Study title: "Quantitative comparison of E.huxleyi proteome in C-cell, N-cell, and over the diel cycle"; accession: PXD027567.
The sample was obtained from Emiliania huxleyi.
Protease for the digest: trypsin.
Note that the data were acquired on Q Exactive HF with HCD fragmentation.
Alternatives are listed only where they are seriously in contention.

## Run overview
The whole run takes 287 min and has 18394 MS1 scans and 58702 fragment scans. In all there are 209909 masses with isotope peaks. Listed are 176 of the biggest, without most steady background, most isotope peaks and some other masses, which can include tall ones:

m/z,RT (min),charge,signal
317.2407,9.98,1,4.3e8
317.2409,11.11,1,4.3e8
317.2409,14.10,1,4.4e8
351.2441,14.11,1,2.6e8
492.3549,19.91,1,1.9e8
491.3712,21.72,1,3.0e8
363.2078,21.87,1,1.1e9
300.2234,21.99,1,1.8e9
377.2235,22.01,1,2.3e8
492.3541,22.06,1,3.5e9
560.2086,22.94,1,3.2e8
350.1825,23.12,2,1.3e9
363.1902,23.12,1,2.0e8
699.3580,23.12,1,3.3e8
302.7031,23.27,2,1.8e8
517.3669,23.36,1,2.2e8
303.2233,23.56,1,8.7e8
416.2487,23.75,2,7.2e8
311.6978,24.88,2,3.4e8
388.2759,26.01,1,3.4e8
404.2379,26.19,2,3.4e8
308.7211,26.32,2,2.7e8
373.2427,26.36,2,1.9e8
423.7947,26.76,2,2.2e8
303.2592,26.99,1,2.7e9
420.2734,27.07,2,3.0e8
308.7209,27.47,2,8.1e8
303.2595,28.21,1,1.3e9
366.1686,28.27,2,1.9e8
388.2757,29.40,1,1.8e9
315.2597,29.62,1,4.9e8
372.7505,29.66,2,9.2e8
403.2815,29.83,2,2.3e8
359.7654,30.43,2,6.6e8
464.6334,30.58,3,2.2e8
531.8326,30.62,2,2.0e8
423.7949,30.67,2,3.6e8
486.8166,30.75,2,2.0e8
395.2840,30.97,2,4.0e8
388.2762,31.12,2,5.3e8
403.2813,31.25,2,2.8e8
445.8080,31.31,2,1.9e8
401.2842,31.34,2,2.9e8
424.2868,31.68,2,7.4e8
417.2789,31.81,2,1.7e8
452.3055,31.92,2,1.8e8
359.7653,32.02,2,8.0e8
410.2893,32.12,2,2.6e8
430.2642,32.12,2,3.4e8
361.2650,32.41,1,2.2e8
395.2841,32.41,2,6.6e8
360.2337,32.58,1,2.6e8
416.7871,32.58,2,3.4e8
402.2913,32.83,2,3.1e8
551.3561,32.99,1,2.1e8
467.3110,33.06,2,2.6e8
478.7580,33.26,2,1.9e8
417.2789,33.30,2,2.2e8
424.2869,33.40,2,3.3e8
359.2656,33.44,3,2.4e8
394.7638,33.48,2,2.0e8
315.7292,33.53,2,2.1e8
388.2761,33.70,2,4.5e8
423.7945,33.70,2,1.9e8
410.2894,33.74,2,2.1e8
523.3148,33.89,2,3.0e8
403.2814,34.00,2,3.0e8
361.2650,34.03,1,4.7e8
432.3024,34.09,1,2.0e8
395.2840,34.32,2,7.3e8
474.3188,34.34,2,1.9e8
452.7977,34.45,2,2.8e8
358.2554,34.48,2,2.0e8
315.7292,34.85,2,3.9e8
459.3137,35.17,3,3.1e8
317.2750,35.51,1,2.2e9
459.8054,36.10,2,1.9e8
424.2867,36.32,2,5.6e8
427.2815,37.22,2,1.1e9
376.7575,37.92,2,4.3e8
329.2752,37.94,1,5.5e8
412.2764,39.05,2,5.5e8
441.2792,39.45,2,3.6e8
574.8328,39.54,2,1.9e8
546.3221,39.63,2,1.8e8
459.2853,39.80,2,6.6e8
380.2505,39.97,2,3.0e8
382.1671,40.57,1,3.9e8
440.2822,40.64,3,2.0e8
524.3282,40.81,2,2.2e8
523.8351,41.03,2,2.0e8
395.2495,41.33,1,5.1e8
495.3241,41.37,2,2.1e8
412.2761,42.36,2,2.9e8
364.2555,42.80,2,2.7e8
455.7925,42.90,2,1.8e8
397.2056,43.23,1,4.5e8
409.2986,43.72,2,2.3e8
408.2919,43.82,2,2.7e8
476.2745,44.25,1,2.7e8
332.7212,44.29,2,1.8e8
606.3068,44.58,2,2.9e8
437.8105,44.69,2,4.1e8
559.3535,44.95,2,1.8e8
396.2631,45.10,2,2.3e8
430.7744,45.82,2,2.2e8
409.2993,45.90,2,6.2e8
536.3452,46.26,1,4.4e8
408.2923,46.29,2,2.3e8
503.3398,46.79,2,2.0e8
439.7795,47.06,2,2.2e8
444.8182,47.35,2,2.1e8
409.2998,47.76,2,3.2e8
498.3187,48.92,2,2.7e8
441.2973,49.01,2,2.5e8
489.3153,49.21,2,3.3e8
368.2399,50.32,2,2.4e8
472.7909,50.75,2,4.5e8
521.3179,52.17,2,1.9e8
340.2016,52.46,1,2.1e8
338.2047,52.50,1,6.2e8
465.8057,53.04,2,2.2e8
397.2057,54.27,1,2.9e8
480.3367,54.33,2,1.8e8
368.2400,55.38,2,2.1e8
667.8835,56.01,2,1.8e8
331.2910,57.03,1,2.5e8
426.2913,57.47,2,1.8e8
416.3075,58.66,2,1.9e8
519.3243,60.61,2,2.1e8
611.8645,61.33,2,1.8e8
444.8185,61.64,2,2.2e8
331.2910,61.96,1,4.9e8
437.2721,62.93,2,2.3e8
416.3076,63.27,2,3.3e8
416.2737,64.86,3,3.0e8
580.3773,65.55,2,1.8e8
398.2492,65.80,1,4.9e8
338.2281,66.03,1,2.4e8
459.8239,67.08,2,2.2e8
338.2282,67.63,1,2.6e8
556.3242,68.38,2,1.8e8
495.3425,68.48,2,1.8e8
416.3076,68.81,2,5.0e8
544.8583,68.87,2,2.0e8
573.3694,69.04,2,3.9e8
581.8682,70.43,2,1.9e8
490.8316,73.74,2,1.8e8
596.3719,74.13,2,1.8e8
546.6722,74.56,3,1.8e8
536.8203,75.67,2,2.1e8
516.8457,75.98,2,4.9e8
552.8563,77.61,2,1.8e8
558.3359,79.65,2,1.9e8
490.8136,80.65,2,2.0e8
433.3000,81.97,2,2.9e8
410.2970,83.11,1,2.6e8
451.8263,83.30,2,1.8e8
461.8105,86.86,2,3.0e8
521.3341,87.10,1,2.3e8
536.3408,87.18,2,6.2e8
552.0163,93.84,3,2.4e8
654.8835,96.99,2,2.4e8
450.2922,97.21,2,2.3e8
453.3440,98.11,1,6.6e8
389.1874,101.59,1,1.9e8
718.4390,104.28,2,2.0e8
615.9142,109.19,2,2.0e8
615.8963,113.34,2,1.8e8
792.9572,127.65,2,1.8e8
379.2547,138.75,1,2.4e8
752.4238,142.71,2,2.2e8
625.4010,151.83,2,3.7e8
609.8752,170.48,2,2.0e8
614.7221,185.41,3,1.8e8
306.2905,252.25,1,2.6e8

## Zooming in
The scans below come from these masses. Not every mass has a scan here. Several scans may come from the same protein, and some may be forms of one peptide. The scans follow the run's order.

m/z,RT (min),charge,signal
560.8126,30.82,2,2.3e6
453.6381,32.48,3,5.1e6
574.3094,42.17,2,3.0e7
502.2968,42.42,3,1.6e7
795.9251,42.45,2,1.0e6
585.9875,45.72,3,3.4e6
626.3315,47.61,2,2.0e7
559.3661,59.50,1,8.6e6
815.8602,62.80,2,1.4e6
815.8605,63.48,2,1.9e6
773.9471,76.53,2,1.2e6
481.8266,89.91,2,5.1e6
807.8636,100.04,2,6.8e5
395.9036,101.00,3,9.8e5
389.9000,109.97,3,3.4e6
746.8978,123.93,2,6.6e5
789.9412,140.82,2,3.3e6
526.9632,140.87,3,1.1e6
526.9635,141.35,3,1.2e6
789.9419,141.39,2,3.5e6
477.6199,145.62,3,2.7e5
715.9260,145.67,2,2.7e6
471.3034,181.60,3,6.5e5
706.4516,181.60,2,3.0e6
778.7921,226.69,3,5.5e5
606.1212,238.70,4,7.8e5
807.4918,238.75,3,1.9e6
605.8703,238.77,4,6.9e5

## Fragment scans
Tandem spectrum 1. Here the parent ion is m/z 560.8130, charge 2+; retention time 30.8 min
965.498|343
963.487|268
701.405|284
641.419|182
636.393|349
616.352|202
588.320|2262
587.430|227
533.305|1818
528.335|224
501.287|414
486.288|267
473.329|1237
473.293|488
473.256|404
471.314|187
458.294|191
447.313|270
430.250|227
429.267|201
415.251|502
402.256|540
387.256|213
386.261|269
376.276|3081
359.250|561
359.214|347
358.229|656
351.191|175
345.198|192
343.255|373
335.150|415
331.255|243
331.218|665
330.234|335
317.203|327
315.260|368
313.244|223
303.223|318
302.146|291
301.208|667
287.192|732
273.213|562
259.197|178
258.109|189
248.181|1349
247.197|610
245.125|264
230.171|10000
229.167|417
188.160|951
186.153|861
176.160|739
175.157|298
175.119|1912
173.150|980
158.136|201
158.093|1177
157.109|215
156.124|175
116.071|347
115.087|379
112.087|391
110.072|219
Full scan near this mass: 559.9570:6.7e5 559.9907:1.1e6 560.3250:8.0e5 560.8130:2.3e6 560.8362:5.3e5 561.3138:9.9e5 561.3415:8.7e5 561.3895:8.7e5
Matched peaks: immonium R-NH3 at 112.087, y_1-H2O at 157.109, y_1-NH3 at 158.093, y_1 at 175.119, intact tag at 230.171, y_2-NH3 at 245.125, int AAD at 258.109, y_3-NH3 at 302.146, a_1 at 303.223, b_1 at 331.218, b_2 at 402.256, b_3 at 473.293, y_5 at 533.305, b_4 at 588.320, b_5 at 701.405
Proposed sequence: [TMT6plex]-TAADLTGSR [medium]
From: ANK_REP_REGION domain-containing protein (EHUX00137_LOCUS42335, A0A7S3X2N5), if the peptide is right

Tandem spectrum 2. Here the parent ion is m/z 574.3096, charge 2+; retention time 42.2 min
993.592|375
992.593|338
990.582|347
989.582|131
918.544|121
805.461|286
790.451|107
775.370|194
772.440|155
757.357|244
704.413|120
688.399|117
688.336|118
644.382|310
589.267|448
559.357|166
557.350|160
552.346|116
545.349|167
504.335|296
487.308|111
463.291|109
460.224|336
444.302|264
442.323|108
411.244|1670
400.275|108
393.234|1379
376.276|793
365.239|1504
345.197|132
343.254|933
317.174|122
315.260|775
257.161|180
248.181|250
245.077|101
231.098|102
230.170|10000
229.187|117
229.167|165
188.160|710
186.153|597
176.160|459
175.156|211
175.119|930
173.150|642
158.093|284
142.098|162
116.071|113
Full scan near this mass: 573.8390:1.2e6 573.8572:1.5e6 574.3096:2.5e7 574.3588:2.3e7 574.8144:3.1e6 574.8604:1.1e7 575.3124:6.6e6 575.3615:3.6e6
Matched peaks: y_1-NH3 at 158.093, y_1 at 175.119, intact tag at 230.170, y_2-NH3 at 257.161, b_1 at 345.197, b_2 at 460.224, y_5 at 559.357, b_3 at 589.267, b_4 at 688.336, y_6 at 688.399, b_5-H2O at 757.357, b_5 at 775.370
Proposed sequence: [TMT6plex]-DDEVSVVR [fairly high]
From: KOW domain-containing protein (EHUX00137_LOCUS10643, A0A7S3RZC8)

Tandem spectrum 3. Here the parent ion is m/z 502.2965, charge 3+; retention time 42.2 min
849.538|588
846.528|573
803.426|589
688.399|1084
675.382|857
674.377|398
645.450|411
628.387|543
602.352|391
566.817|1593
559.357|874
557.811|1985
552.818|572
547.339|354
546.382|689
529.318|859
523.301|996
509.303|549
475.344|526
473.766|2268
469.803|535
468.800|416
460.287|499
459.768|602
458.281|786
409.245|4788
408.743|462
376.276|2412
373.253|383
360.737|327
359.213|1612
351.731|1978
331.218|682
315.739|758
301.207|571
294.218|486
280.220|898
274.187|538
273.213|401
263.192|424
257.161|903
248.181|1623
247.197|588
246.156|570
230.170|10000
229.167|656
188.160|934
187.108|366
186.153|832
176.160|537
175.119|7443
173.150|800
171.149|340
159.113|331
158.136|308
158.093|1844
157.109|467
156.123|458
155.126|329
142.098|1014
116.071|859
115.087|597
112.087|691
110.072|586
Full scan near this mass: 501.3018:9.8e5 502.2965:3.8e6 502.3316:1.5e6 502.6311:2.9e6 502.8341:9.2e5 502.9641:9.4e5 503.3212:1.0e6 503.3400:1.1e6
Against scan 2, the neutral mass is about 357.26 Da heavier. The peaks in common include scan 2's y_1, y_5 and y_6.
Matched peaks: immonium R-NH3 at 112.087, y_1-H2O at 157.109, y_1-NH3 at 158.093, int VS-CO at 159.113, y_1 at 175.119, int VS at 187.108, intact tag at 230.170, y_2-NH3 at 257.161, y_2 at 274.187, b_1²⁺ at 294.218, b_2²⁺ at 351.731, y_3 at 373.253, b_3²⁺ at 409.245, y_4 at 460.287, b_4²⁺ at 473.766, b_5²⁺ at 523.301, b_6-H2O²⁺ at 557.811, y_5 at 559.357, b_6²⁺ at 566.817, y_6 at 688.399, y_7 at 803.426
Proposed sequence: [TMT6plex]-K[TMT6plex]DDEVSVVR [high]
From: KOW domain-containing protein (EHUX00137_LOCUS10643, A0A7S3RZC8)

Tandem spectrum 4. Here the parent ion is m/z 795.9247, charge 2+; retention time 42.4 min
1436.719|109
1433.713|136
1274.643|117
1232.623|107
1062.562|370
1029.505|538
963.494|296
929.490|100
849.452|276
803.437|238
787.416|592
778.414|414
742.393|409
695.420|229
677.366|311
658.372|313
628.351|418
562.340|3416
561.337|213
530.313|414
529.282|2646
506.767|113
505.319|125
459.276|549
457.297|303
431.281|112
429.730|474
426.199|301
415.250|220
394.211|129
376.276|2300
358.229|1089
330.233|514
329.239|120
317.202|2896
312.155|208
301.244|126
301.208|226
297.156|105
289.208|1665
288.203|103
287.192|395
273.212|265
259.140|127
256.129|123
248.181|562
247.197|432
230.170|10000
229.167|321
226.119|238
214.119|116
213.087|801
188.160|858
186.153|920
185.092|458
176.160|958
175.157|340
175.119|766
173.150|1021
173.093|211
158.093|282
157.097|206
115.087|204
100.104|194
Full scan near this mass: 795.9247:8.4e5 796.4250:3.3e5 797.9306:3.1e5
Matched peaks: intact tag at 230.170, a_1 at 289.208, int PDV at 312.155, b_1 at 317.202, y_1 at 376.276, int PDVN at 426.199, y_2 at 505.319, b_3 at 529.282, y_3 at 562.340, b_4 at 628.351, y_4 at 677.366, b_5 at 742.393, y_5 at 778.414, precursor-NH3²⁺ at 787.416, y_6 at 849.452, y_7 at 963.494, b_8 at 1029.505, y_8 at 1062.562, y_10 at 1274.643
Proposed sequence: [TMT6plex]-SPDVNATDGEK[TMT6plex] [high]
From: ANK_REP_REGION domain-containing protein (EHUX00137_LOCUS42335, A0A7S3X2N5)

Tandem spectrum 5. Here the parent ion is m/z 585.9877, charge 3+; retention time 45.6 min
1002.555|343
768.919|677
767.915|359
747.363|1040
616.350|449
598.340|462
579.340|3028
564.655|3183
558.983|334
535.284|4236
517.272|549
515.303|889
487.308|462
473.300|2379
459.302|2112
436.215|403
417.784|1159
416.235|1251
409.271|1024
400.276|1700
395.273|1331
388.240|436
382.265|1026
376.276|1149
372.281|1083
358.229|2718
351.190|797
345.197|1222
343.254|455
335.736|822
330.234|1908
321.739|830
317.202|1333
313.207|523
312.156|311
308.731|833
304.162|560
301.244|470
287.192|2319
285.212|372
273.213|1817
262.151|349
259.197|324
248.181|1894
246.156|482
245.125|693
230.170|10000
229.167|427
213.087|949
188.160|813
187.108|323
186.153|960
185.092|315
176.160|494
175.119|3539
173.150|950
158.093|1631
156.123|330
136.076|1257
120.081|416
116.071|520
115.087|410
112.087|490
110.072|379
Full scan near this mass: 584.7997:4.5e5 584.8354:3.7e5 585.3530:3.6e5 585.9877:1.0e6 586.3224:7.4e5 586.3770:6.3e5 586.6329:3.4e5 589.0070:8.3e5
Matched peaks: immonium R-NH3 at 112.087, immonium F at 120.081, y_1-NH3 at 158.093, y_1 at 175.119, intact tag at 230.170, y_2-NH3 at 245.125, y_2 at 262.151, y_4 at 436.215, y_5-H2O at 517.272, y_5 at 535.284, precursor-CH4SO³⁺ at 564.655, y_7 at 747.363
Proposed sequence: [TMT6plex]-M[Oxidation]K[TMT6plex]FQPDVSSSR [high]
From: KOW domain-containing protein (EHUX00137_LOCUS10643, A0A7S3RZC8)

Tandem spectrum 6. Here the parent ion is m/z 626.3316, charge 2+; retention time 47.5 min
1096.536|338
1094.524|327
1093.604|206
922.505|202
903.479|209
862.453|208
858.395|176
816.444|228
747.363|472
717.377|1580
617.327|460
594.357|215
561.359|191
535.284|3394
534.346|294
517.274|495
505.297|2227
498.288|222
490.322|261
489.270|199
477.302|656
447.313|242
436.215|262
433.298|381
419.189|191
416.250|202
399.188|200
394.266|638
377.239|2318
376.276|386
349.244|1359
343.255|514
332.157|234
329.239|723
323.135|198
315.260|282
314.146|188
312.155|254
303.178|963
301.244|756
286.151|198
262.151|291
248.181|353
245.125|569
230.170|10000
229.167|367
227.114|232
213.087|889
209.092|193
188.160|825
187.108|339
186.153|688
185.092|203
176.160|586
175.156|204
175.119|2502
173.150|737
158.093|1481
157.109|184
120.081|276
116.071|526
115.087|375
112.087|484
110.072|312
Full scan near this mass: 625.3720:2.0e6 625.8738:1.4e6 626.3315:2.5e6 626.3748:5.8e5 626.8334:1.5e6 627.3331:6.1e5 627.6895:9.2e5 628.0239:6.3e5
Relative to scan 5, the neutral mass is about 504.29 Da lighter. Shared peaks include that scan's y_1, y_2, y_4, y_5 and y_7.
Matched peaks: immonium R-NH3 at 112.087, immonium F at 120.081, y_1-H2O at 157.109, y_1-NH3 at 158.093, y_1 at 175.119, int PD-CO at 185.092, int VS at 187.108, int PD at 213.087, intact tag at 230.170, y_2-NH3 at 245.125, y_2 at 262.151, int PDV at 312.155, y_3-NH3 at 332.157, a_1 at 349.244, b_1 at 377.239, int PDVS at 399.188, y_4-NH3 at 419.189, y_4 at 436.215, a_2 at 477.302, b_2 at 505.297, y_5-H2O at 517.274, y_5 at 535.284, precursor-H2O²⁺ at 617.327, b_4 at 717.377, y_7 at 747.363, b_5 at 816.444, y_8-NH3 at 858.395, b_6 at 903.479
Proposed sequence: [TMT6plex]-FQPDVSSSR [high]
From: KOW domain-containing protein (EHUX00137_LOCUS10643, A0A7S3RZC8)

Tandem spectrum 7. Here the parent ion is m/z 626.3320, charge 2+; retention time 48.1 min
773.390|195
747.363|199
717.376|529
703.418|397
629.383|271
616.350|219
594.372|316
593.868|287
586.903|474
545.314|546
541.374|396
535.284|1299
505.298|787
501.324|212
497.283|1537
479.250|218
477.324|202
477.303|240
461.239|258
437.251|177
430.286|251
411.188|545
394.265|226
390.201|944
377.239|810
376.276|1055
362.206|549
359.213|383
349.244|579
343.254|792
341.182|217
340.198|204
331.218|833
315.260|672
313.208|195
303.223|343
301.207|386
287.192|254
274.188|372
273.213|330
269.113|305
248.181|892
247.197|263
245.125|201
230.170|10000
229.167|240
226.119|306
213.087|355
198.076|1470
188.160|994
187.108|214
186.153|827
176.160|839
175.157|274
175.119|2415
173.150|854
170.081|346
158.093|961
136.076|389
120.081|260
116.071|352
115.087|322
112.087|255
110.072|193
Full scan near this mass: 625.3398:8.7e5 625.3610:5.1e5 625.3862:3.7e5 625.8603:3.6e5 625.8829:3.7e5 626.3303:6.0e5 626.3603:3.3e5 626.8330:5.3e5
The same precursor as scan 6. Recurring here: scan 6's b_1, b_2, b_4, y_1, y_5 and y_7.
Matched peaks: immonium R-NH3 at 112.087, immonium F at 120.081, y_1-NH3 at 158.093, y_1 at 175.119, intact tag at 230.170, y_2-NH3 at 245.125, a_1 at 349.244, b_1 at 377.239, a_2 at 477.303, b_2 at 505.298, y_5 at 535.284, b_4 at 717.376, y_7 at 747.363
Proposed sequence: [TMT6plex]-FQPDVSSSR [fairly high]
From: KOW domain-containing protein (EHUX00137_LOCUS10643, A0A7S3RZC8)

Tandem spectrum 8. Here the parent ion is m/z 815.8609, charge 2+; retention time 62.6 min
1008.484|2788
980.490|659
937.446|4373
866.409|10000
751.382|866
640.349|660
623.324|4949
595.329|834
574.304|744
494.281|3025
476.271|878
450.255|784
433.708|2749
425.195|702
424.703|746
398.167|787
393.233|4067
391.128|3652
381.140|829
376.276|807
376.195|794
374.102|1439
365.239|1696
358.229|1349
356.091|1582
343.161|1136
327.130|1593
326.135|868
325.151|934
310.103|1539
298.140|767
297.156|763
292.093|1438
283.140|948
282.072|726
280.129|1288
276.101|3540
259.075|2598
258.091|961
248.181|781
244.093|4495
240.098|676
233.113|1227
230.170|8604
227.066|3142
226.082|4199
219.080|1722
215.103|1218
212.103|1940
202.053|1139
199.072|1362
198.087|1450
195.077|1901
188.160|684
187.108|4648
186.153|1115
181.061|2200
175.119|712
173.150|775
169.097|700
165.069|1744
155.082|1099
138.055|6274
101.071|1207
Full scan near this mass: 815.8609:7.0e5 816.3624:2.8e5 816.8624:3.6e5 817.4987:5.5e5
Matched peaks: immonium Q at 101.071, y_2-H2O at 215.103, intact tag at 230.170, y_2 at 233.113, int QDV at 343.161, a_1 at 365.239, int M[Oxidation]QD at 391.128, b_1 at 393.233, b_2-H2O at 476.271, b_2 at 494.281, a_3 at 595.329, b_3 at 623.324, b_4 at 751.382, b_5 at 866.409, b_6 at 937.446, a_7 at 980.490, b_7 at 1008.484
Proposed sequence: [TMT6plex]-YTEQDAAM[Oxidation]QDVD [high]
From: KOW domain-containing protein (EHUX00137_LOCUS10643, A0A7S3RZC8)

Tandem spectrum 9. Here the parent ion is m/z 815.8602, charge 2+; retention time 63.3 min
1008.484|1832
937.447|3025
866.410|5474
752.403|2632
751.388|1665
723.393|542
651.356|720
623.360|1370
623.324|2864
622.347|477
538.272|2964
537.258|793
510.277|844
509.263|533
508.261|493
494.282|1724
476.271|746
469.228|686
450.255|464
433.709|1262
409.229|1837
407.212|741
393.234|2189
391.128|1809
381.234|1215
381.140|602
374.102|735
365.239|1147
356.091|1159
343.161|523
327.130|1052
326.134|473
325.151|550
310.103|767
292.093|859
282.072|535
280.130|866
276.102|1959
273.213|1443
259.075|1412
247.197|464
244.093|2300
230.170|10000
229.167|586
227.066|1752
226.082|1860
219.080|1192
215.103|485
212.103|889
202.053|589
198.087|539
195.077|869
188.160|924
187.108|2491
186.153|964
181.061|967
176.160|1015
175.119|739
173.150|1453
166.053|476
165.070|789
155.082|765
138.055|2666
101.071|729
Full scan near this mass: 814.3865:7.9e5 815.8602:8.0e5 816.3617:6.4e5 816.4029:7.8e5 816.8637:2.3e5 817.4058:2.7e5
The same precursor as scan 8. Recurring here: that scan's b_1, b_2, b_3, b_4, b_5, b_6 and b_7.
Matched peaks: immonium Q at 101.071, y_2-H2O at 215.103, intact tag at 230.170, int QDV at 343.161, a_1 at 365.239, int M[Oxidation]QD at 391.128, b_1 at 393.234, b_2-H2O at 476.271, b_2 at 494.282, b_3 at 623.324, a_4 at 723.393, b_4 at 751.388, b_5 at 866.410, b_6 at 937.447, b_7 at 1008.484
Proposed sequence: [TMT6plex]-YTEQDAAM[Oxidation]QDVD [high]
From: KOW domain-containing protein (EHUX00137_LOCUS10643, A0A7S3RZC8)

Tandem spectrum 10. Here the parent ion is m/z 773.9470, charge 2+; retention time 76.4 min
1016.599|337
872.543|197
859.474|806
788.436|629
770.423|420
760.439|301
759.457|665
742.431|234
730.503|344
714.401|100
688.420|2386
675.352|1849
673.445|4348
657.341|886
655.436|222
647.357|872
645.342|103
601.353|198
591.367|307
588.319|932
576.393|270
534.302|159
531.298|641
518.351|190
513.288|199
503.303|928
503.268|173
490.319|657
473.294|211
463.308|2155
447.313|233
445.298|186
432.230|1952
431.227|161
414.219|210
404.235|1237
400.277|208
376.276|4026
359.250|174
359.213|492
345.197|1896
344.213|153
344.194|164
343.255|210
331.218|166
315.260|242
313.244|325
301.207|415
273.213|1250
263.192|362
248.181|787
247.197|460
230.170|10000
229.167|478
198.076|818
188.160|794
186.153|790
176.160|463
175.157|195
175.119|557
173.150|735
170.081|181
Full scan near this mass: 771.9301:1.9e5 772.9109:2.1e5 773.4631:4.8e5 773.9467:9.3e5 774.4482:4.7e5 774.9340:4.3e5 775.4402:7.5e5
Matched peaks: intact tag at 230.170, b_1 at 345.197, y_1-NH3 at 359.250, y_1 at 376.276, a_2 at 404.235, b_2-H2O at 414.219, b_2 at 432.230, y_2-NH3 at 473.294, y_2 at 490.319, a_3 at 503.303, b_3-H2O at 513.288, b_3 at 531.298, b_4 at 588.319, y_3 at 591.367, a_5 at 647.357, b_5-H2O at 657.341, b_5 at 675.352, y_4 at 688.420, y_5-NH3 at 742.431, y_5 at 759.457, a_6 at 760.439, b_6-H2O at 770.423, b_6 at 788.436, b_7 at 859.474, y_6 at 872.543, y_8 at 1016.599
Proposed sequence: [TMT6plex]-DSVGSIAPTNK[TMT6plex] [high]
From: ANK_REP_REGION domain-containing protein (EHUX00137_LOCUS42335, A0A7S3X2N5)

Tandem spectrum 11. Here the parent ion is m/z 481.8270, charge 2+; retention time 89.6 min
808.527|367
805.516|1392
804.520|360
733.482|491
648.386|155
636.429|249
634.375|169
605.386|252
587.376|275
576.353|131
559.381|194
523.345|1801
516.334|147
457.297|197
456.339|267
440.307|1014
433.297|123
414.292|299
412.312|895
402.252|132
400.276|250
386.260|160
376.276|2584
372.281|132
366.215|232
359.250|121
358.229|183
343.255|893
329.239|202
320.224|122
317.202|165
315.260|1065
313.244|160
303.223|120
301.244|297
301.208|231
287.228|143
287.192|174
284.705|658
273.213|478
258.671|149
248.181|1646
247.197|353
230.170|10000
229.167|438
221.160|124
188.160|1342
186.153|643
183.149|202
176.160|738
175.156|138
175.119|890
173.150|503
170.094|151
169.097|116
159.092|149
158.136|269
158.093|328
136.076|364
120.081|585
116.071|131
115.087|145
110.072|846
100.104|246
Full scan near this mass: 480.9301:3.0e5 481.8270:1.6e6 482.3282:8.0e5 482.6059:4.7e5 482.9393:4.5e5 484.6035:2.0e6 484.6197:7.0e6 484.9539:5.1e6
Matched peaks: no ion series assigned
Proposed sequence: no confident match

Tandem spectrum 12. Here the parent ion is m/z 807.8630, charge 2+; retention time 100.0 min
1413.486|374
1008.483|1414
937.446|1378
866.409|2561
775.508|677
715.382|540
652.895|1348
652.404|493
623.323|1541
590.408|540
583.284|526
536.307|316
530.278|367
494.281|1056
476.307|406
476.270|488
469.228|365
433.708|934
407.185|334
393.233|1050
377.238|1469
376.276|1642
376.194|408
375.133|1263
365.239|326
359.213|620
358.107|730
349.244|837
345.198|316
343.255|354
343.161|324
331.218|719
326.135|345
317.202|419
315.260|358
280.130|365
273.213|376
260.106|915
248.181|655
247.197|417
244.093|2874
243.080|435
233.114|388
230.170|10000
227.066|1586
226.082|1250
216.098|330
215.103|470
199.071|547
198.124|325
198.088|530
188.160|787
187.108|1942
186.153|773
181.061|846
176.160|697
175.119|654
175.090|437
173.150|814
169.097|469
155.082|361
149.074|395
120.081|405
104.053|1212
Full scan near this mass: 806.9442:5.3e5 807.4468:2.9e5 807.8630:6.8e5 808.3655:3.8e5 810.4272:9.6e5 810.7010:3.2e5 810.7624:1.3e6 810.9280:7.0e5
Relative to scan 9, this peptide measures about 15.99 Da lighter. Recurring here: scan 9's b_1, b_2, b_3, b_5, b_6 and b_7.
Matched peaks: immonium M at 104.053, y_2-H2O at 215.103, intact tag at 230.170, y_2 at 233.114, int QDV at 343.161, a_1 at 365.239, int MQD at 375.133, b_1 at 393.233, b_2-H2O at 476.270, b_2 at 494.281, b_3 at 623.323, b_5 at 866.409, b_6 at 937.446, b_7 at 1008.483
Proposed sequence: [TMT6plex]-YTEQDAAMQDVD [high]
From: KOW domain-containing protein (EHUX00137_LOCUS10643, A0A7S3RZC8)

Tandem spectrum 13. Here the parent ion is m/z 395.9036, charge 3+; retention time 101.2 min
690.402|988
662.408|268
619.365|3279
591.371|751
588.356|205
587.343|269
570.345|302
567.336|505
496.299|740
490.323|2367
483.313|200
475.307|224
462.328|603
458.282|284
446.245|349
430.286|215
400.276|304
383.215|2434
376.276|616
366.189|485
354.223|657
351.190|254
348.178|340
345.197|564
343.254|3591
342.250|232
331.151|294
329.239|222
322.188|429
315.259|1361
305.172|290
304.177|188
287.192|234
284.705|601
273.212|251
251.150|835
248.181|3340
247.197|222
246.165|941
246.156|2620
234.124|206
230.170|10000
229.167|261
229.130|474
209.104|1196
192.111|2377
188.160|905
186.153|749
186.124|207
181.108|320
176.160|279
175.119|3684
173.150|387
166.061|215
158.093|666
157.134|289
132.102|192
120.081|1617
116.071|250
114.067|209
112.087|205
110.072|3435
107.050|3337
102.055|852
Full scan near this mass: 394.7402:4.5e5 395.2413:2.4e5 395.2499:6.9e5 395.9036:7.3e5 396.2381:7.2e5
Matched peaks: immonium E at 102.055, immonium H at 110.072, immonium R-NH3 at 112.087, immonium F at 120.081, y_1-NH3 at 158.093, y_1 at 175.119, int HA-CO at 181.108, y_3²⁺ at 192.111, int HA at 209.104, y_2-NH3 at 229.130, intact tag at 230.170, y_2 at 246.156, int LH at 251.150, a_1 at 315.259, int ALH at 322.188, b_1 at 343.254, y_3-NH3 at 366.189, y_3 at 383.215, a_2 at 462.328, b_2 at 490.323, y_4 at 496.299, y_5 at 567.336, a_3 at 591.371, b_3 at 619.365, a_4 at 662.408, b_4 at 690.402
Proposed sequence: [TMT6plex]-LFEALHAR [high]
From: ANK_REP_REGION domain-containing protein (EHUX00137_LOCUS42335, A0A7S3X2N5)

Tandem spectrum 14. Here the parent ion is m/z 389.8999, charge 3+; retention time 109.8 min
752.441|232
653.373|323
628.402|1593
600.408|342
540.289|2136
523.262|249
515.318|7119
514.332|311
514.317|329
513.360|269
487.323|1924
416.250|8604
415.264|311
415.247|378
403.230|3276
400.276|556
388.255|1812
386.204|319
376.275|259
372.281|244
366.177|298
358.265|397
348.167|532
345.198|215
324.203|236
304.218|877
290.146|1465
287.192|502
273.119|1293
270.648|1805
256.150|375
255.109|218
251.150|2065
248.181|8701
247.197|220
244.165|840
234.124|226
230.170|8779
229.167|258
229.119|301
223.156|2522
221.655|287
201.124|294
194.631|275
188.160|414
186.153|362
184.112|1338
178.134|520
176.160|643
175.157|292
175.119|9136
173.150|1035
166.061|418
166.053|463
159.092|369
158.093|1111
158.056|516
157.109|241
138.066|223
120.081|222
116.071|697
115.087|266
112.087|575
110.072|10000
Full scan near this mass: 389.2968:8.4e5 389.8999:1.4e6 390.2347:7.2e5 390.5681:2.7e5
Matched peaks: immonium H at 110.072, immonium R-NH3 at 112.087, y_1-H2O at 157.109, y_1-NH3 at 158.093, immonium W at 159.092, y_1 at 175.119, int ID-CO at 201.124, int IH-CO at 223.156, int ID at 229.119, intact tag at 230.170, int IH at 251.150, y_4²⁺ at 270.648, y_2-NH3 at 273.119, y_2 at 290.146, int HID at 366.177, y_3-NH3 at 386.204, a_1 at 388.255, y_3 at 403.230, b_1 at 416.250, a_2 at 487.323, b_2 at 515.318, y_4-NH3 at 523.262, y_4 at 540.289, a_3 at 600.408, b_3 at 628.402, y_5 at 653.373, y_6 at 752.441
Proposed sequence: [TMT6plex]-WVIHIDR [high]
From: KOW domain-containing protein (EHUX00137_LOCUS10643, A0A7S3RZC8)

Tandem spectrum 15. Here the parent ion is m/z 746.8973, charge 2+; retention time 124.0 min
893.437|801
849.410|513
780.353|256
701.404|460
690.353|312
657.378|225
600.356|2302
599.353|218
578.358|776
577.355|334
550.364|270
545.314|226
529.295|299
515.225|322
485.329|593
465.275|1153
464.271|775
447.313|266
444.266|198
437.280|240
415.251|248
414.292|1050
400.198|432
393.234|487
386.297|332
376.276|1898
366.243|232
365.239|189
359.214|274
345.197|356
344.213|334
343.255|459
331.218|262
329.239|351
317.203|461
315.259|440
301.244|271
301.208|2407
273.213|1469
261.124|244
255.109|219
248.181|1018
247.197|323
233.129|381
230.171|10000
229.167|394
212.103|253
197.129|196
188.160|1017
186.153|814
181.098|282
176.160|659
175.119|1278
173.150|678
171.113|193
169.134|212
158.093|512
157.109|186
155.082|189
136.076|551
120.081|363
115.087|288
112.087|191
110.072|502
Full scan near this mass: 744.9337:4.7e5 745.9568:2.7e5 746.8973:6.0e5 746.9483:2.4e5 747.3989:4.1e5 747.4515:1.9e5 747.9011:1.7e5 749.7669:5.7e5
Matched peaks: immonium R-NH3 at 112.087, immonium Y at 136.076, intact tag at 230.171, a_1 at 273.213, b_1 at 301.208, a_2 at 386.297, b_2 at 414.292, b_3 at 485.329, b_4 at 600.356, b_5 at 701.404, y_7 at 893.437
Proposed sequence: [TMT6plex]-ALADTPYRDEL [low]
From: Glyceraldehyde-3-phosphate dehydrogenase (EMIHUDRAFT_105413, R1BKM5), if the peptide is right

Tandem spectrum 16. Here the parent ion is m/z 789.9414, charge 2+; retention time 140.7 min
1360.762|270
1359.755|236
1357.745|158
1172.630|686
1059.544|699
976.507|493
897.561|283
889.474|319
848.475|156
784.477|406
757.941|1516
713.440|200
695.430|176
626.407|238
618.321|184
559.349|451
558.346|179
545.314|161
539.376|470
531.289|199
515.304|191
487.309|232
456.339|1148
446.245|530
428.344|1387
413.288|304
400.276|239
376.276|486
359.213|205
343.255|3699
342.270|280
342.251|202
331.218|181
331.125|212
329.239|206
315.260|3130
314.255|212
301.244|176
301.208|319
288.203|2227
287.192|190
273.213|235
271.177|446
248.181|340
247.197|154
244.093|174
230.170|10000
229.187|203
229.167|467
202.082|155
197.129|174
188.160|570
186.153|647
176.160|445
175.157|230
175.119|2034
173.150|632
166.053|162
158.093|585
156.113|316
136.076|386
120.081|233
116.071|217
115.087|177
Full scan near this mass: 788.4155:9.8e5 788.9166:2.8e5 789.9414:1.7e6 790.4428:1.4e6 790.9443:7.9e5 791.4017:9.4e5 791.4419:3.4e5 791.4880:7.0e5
Matched peaks: y_1-NH3 at 158.093, y_1 at 175.119, intact tag at 230.170, y_2-NH3 at 271.177, y_2 at 288.203, a_1 at 315.260, int SNE at 331.125, b_1 at 343.255, a_2 at 428.344, b_2 at 456.339, y_4 at 531.289, b_3-CH4SO at 539.376, y_5 at 618.321, b_4-CH4SO at 626.407, b_5-CH4SO at 713.440, precursor-CH4SO²⁺ at 757.941, b_6-CH4SO at 784.477, b_6 at 848.475, y_8 at 889.474, b_7-CH4SO at 897.561, y_9 at 976.507, y_10-CH4SO at 1059.544, y_11-CH4SO at 1172.630
Proposed sequence: [TMT6plex]-IIM[Oxidation]SSALSNELR [high]
From: KOW domain-containing protein (EHUX00137_LOCUS10643, A0A7S3RZC8)

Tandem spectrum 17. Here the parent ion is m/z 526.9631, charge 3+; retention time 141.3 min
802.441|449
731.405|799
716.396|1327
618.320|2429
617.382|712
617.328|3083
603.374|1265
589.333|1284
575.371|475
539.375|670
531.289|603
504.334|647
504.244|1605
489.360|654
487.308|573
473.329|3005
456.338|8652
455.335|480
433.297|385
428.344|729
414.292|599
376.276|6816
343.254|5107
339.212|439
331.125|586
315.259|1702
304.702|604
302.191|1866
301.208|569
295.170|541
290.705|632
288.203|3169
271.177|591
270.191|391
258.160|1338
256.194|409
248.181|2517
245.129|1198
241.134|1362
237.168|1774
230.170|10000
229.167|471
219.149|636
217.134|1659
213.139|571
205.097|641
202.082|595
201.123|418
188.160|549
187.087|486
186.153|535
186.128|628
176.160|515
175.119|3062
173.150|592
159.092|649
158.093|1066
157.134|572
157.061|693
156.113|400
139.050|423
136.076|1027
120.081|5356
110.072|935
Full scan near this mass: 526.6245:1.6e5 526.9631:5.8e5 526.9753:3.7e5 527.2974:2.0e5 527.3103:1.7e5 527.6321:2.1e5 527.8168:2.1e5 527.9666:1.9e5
The same neutral mass as scan 16, at another charge. Recurring here: that scan's b_1, b_2, y_1, y_2, y_4 and y_5.
Matched peaks: y_1-NH3 at 158.093, y_1 at 175.119, intact tag at 230.170, y_2-H2O at 270.191, y_2-NH3 at 271.177, y_2 at 288.203, a_1 at 315.259, int SNE at 331.125, b_1 at 343.254, a_2 at 428.344, b_2 at 456.338, y_4 at 531.289, b_3-CH4SO at 539.375, b_3 at 603.374, y_5 at 618.320, y_6 at 731.405, y_7 at 802.441
Proposed sequence: [TMT6plex]-IIM[Oxidation]SSALSNELR [high]
From: KOW domain-containing protein (EHUX00137_LOCUS10643, A0A7S3RZC8)

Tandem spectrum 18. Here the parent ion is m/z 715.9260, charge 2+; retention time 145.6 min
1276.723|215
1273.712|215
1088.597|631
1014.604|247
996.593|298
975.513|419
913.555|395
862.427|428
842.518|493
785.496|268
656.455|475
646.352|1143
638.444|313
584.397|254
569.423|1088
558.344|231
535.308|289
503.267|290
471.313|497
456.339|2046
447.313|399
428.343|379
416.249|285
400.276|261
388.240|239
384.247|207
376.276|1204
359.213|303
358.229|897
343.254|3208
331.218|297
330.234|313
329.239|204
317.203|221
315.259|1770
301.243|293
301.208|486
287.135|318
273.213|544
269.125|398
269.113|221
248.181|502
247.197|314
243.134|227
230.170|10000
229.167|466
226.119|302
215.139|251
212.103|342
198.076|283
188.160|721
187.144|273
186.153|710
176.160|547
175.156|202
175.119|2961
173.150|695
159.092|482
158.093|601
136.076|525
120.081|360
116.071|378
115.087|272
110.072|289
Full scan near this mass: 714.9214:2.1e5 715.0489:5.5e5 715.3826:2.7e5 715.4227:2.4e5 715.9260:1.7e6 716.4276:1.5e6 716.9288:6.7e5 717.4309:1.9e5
Matched peaks: y_1-NH3 at 158.093, y_1 at 175.119, intact tag at 230.170, y_2-NH3 at 287.135, a_1 at 315.259, b_1 at 343.254, a_2 at 428.343, b_2 at 456.339, b_3 at 569.423, b_4-H2O at 638.444, y_6 at 646.352, b_4 at 656.455, b_5 at 785.496, b_6 at 842.518, y_8 at 862.427, b_7 at 913.555, y_9 at 975.513, b_8-H2O at 996.593, b_8 at 1014.604, y_10 at 1088.597
Proposed sequence: [TMT6plex]-LLLSEGATIER [high]
From: ANK_REP_REGION domain-containing protein (EHUX00137_LOCUS42335, A0A7S3X2N5)

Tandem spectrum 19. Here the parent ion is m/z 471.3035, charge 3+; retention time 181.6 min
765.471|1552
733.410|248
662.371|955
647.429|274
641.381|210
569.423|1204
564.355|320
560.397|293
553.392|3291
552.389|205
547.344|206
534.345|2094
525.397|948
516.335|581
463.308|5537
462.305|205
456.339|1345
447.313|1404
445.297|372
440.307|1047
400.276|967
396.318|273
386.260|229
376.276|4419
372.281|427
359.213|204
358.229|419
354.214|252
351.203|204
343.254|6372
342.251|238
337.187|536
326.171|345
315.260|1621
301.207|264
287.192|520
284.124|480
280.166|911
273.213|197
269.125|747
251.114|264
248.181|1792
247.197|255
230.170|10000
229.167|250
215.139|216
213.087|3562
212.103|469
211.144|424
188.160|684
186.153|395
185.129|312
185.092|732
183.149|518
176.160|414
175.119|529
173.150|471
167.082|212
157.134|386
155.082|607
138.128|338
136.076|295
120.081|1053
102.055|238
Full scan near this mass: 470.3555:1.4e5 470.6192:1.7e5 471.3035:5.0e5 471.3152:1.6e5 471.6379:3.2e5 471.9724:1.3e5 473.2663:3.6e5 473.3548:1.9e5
Matched peaks: int LA-CO at 157.134, int PL-CO at 183.149, int PD-CO at 185.092, int LA at 185.129, int PL at 211.144, int PD at 213.087, intact tag at 230.170, a_1 at 315.260, int LPD at 326.171, b_1 at 343.254, y_1 at 376.276, b_2 at 440.307, y_2-H2O at 445.297, y_2 at 463.308, y_3-H2O at 516.335, a_3 at 525.397, y_3 at 534.345, b_3 at 553.392, y_4 at 647.429, b_5 at 765.471
Proposed sequence: [TMT6plex]-LPLPDLASK[TMT6plex] [high]
From: ANK_REP_REGION domain-containing protein (EHUX00137_LOCUS42335, A0A7S3X2N5)

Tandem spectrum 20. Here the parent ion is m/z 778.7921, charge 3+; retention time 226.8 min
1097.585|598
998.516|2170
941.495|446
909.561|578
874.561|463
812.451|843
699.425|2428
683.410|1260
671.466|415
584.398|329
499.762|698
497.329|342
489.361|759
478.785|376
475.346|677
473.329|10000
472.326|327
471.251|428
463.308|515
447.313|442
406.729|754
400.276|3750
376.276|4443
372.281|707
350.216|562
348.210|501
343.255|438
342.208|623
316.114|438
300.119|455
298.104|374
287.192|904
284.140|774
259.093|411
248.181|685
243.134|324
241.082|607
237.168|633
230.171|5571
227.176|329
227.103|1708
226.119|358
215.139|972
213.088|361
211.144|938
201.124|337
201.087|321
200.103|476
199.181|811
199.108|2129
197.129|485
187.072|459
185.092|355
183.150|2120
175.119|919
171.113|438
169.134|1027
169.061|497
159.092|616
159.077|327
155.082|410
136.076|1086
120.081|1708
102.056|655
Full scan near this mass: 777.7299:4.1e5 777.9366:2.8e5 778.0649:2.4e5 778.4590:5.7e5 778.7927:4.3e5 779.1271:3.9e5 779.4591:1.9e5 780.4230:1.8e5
Matched peaks: immonium E at 102.056, int EG-CO at 159.077, immonium W at 159.092, int EG-H2O at 169.061, int TP-CO at 171.113, int LP-CO at 183.150, int EG at 187.072, int IT-H2O at 197.129, int TP at 199.108, int LI-CO at 199.181, int LP at 211.144, int IT at 215.139, int PE at 227.103, int LI at 227.176, intact tag at 230.171, y_2²⁺ at 237.168, int EE-H2O at 241.082, int EE at 259.093, int PW at 284.140, b_1 at 287.192, int EEG-H2O at 298.104, int EEG at 316.114, y_4²⁺ at 350.216, a_2 at 372.281, y_1 at 376.276, b_2 at 400.276, y_2 at 473.329, b_3 at 497.329, b_4 at 683.410, y_4 at 699.425, b_5 at 812.451, y_6 at 909.561, b_6 at 941.495, b_7 at 998.516, b_8 at 1097.585
Proposed sequence: [TMT6plex]-GLPWEEGVLITPLPEPK[TMT6plex] selected as M+1 [high]
From: Glyceraldehyde-3-phosphate dehydrogenase (EMIHUDRAFT_105413, R1BKM5)

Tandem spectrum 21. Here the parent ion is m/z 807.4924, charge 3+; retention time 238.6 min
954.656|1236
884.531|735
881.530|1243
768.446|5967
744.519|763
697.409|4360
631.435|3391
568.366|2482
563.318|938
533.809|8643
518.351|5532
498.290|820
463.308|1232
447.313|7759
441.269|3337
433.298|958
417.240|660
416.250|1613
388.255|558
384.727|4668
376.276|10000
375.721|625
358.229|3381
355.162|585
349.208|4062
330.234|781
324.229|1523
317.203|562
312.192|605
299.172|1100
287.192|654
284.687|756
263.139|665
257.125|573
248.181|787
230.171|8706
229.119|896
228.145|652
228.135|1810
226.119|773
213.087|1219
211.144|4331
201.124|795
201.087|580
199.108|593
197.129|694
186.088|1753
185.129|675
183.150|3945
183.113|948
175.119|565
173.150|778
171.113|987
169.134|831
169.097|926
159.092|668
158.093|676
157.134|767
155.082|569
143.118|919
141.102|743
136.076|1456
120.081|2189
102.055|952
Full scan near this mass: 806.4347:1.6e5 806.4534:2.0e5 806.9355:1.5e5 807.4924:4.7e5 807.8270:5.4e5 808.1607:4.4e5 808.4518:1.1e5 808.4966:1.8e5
Matched peaks: immonium E at 102.055, intact tag at 230.171, int NAA at 257.125, b_1 at 287.192, int ALN at 299.172, int TPL at 312.192, int PLL at 324.229, a_2 at 330.234, b_2 at 358.229, y_1 at 376.276, y_2 at 447.313, y_3 at 518.351, b_4 at 568.366, y_4 at 631.435, b_5 at 697.409, y_5 at 744.519, b_6 at 768.446, b_7 at 881.530, y_7 at 954.656
Proposed sequence: [TMT6plex]-GAPLEALNAAVETPLLLAAK[TMT6plex] [high]
From: ANK_REP_REGION domain-containing protein (EHUX00137_LOCUS42335, A0A7S3X2N5)

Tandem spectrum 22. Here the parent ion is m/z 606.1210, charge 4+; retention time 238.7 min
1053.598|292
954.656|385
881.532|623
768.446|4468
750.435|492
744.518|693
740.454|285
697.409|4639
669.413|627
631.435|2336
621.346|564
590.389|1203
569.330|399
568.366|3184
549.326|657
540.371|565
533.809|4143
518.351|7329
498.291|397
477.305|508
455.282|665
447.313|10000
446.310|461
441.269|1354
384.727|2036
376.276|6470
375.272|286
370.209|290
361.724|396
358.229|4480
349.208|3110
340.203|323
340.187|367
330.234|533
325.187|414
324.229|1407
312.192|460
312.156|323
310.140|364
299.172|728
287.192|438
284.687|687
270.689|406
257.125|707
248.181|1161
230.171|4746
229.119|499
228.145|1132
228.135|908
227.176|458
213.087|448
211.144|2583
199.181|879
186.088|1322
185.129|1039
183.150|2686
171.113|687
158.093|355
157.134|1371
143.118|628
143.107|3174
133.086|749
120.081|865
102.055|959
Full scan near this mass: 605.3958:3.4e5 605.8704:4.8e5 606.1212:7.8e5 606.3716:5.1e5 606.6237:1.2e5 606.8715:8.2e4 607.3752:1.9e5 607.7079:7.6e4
Matched peaks: immonium E at 102.055, int AV-CO at 143.118, int AL-CO at 157.134, int NA-CO at 158.093, int AV at 171.113, int PL-CO at 183.150, int AL at 185.129, int NA at 186.088, int LL-CO at 199.181, int PL at 211.144, int LL at 227.176, int LN at 228.135, int VE at 229.119, intact tag at 230.171, int NAA at 257.125, b_1 at 287.192, int ALN at 299.172, int TPL at 312.192, int PLL at 324.229, a_2 at 330.234, int PLE at 340.187, b_2 at 358.229, int ALNA at 370.209, y_1 at 376.276, y_2 at 447.313, b_3 at 455.282, y_3 at 518.351, a_4 at 540.371, b_4 at 568.366, y_4 at 631.435, y_11-NH3²⁺ at 669.413, b_5 at 697.409, a_6 at 740.454, y_5 at 744.518, b_6-H2O at 750.435, b_6 at 768.446, b_7 at 881.532, y_7 at 954.656
Proposed sequence: [TMT6plex]-GAPLEALNAAVETPLLLAAK[TMT6plex] selected as M+1 [high]
From: ANK_REP_REGION domain-containing protein (EHUX00137_LOCUS42335, A0A7S3X2N5)

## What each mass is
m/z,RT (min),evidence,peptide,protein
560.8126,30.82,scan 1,[TMT6plex]-TAADLTGSR (uncertain),"ANK_REP_REGION domain-containing protein (A0A7S3X2N5), if the peptide is right"
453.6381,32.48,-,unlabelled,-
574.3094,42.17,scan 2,[TMT6plex]-DDEVSVVR,KOW domain-containing protein (A0A7S3RZC8)
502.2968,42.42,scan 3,[TMT6plex]-K[TMT6plex]DDEVSVVR,KOW domain-containing protein (A0A7S3RZC8)
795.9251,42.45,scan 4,[TMT6plex]-SPDVNATDGEK[TMT6plex],ANK_REP_REGION domain-containing protein (A0A7S3X2N5)
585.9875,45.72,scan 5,[TMT6plex]-M[Oxidation]K[TMT6plex]FQPDVSSSR,KOW domain-containing protein (A0A7S3RZC8)
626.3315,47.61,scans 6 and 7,[TMT6plex]-FQPDVSSSR,KOW domain-containing protein (A0A7S3RZC8)
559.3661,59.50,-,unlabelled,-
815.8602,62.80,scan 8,[TMT6plex]-YTEQDAAM[Oxidation]QDVD,KOW domain-containing protein (A0A7S3RZC8)
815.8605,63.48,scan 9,[TMT6plex]-YTEQDAAM[Oxidation]QDVD,KOW domain-containing protein (A0A7S3RZC8)
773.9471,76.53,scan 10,[TMT6plex]-DSVGSIAPTNK[TMT6plex],ANK_REP_REGION domain-containing protein (A0A7S3X2N5)
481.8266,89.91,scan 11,unlabelled,-
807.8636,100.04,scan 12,[TMT6plex]-YTEQDAAMQDVD,KOW domain-containing protein (A0A7S3RZC8)
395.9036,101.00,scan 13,[TMT6plex]-LFEALHAR,ANK_REP_REGION domain-containing protein (A0A7S3X2N5)
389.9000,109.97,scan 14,[TMT6plex]-WVIHIDR,KOW domain-containing protein (A0A7S3RZC8)
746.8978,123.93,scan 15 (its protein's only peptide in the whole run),[TMT6plex]-ALADTPYRDEL (uncertain),"Glyceraldehyde-3-phosphate dehydrogenase (R1BKM5), if the peptide is right (rests on one peptide)"
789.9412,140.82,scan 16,[TMT6plex]-IIM[Oxidation]SSALSNELR,KOW domain-containing protein (A0A7S3RZC8)
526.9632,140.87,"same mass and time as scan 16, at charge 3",[TMT6plex]-IIM[Oxidation]SSALSNELR,KOW domain-containing protein (A0A7S3RZC8)
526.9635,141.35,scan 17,[TMT6plex]-IIM[Oxidation]SSALSNELR,KOW domain-containing protein (A0A7S3RZC8)
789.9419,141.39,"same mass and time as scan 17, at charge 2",[TMT6plex]-IIM[Oxidation]SSALSNELR,KOW domain-containing protein (A0A7S3RZC8)
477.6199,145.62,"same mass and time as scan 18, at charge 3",[TMT6plex]-LLLSEGATIER,ANK_REP_REGION domain-containing protein (A0A7S3X2N5)
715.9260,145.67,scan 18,[TMT6plex]-LLLSEGATIER,ANK_REP_REGION domain-containing protein (A0A7S3X2N5)
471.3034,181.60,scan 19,[TMT6plex]-LPLPDLASK[TMT6plex],ANK_REP_REGION domain-containing protein (A0A7S3X2N5)
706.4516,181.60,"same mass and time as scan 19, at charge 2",[TMT6plex]-LPLPDLASK[TMT6plex],ANK_REP_REGION domain-containing protein (A0A7S3X2N5)
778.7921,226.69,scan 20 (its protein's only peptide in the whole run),[TMT6plex]-GLPWEEGVLITPLPEPK[TMT6plex] selected as M+1,Glyceraldehyde-3-phosphate dehydrogenase (R1BKM5) (rests on one peptide)
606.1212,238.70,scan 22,[TMT6plex]-GAPLEALNAAVETPLLLAAK[TMT6plex] selected as M+1,ANK_REP_REGION domain-containing protein (A0A7S3X2N5)
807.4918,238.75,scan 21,[TMT6plex]-GAPLEALNAAVETPLLLAAK[TMT6plex],ANK_REP_REGION domain-containing protein (A0A7S3X2N5)
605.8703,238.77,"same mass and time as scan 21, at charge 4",[TMT6plex]-GAPLEALNAAVETPLLLAAK[TMT6plex],ANK_REP_REGION domain-containing protein (A0A7S3X2N5)

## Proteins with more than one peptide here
- Scans 2, 3, 5, 6, 7, 8, 9, 12, 14, 16 and 17: 7 peptides of KOW domain-containing protein (EHUX00137_LOCUS10643, A0A7S3RZC8). These scans cover residues 37-47, 64-75, 87-95, 113-119 and 167-178 of its 178 residues.
- Scans 4, 10, 13, 18, 19, 21 and 22: 6 peptides of ANK_REP_REGION domain-containing protein (EHUX00137_LOCUS42335, A0A7S3X2N5). These scans cover residues 19-26, 138-157, 166-187, 217-227 and 396-404 of its 485 residues. Scan 1 may belong here too.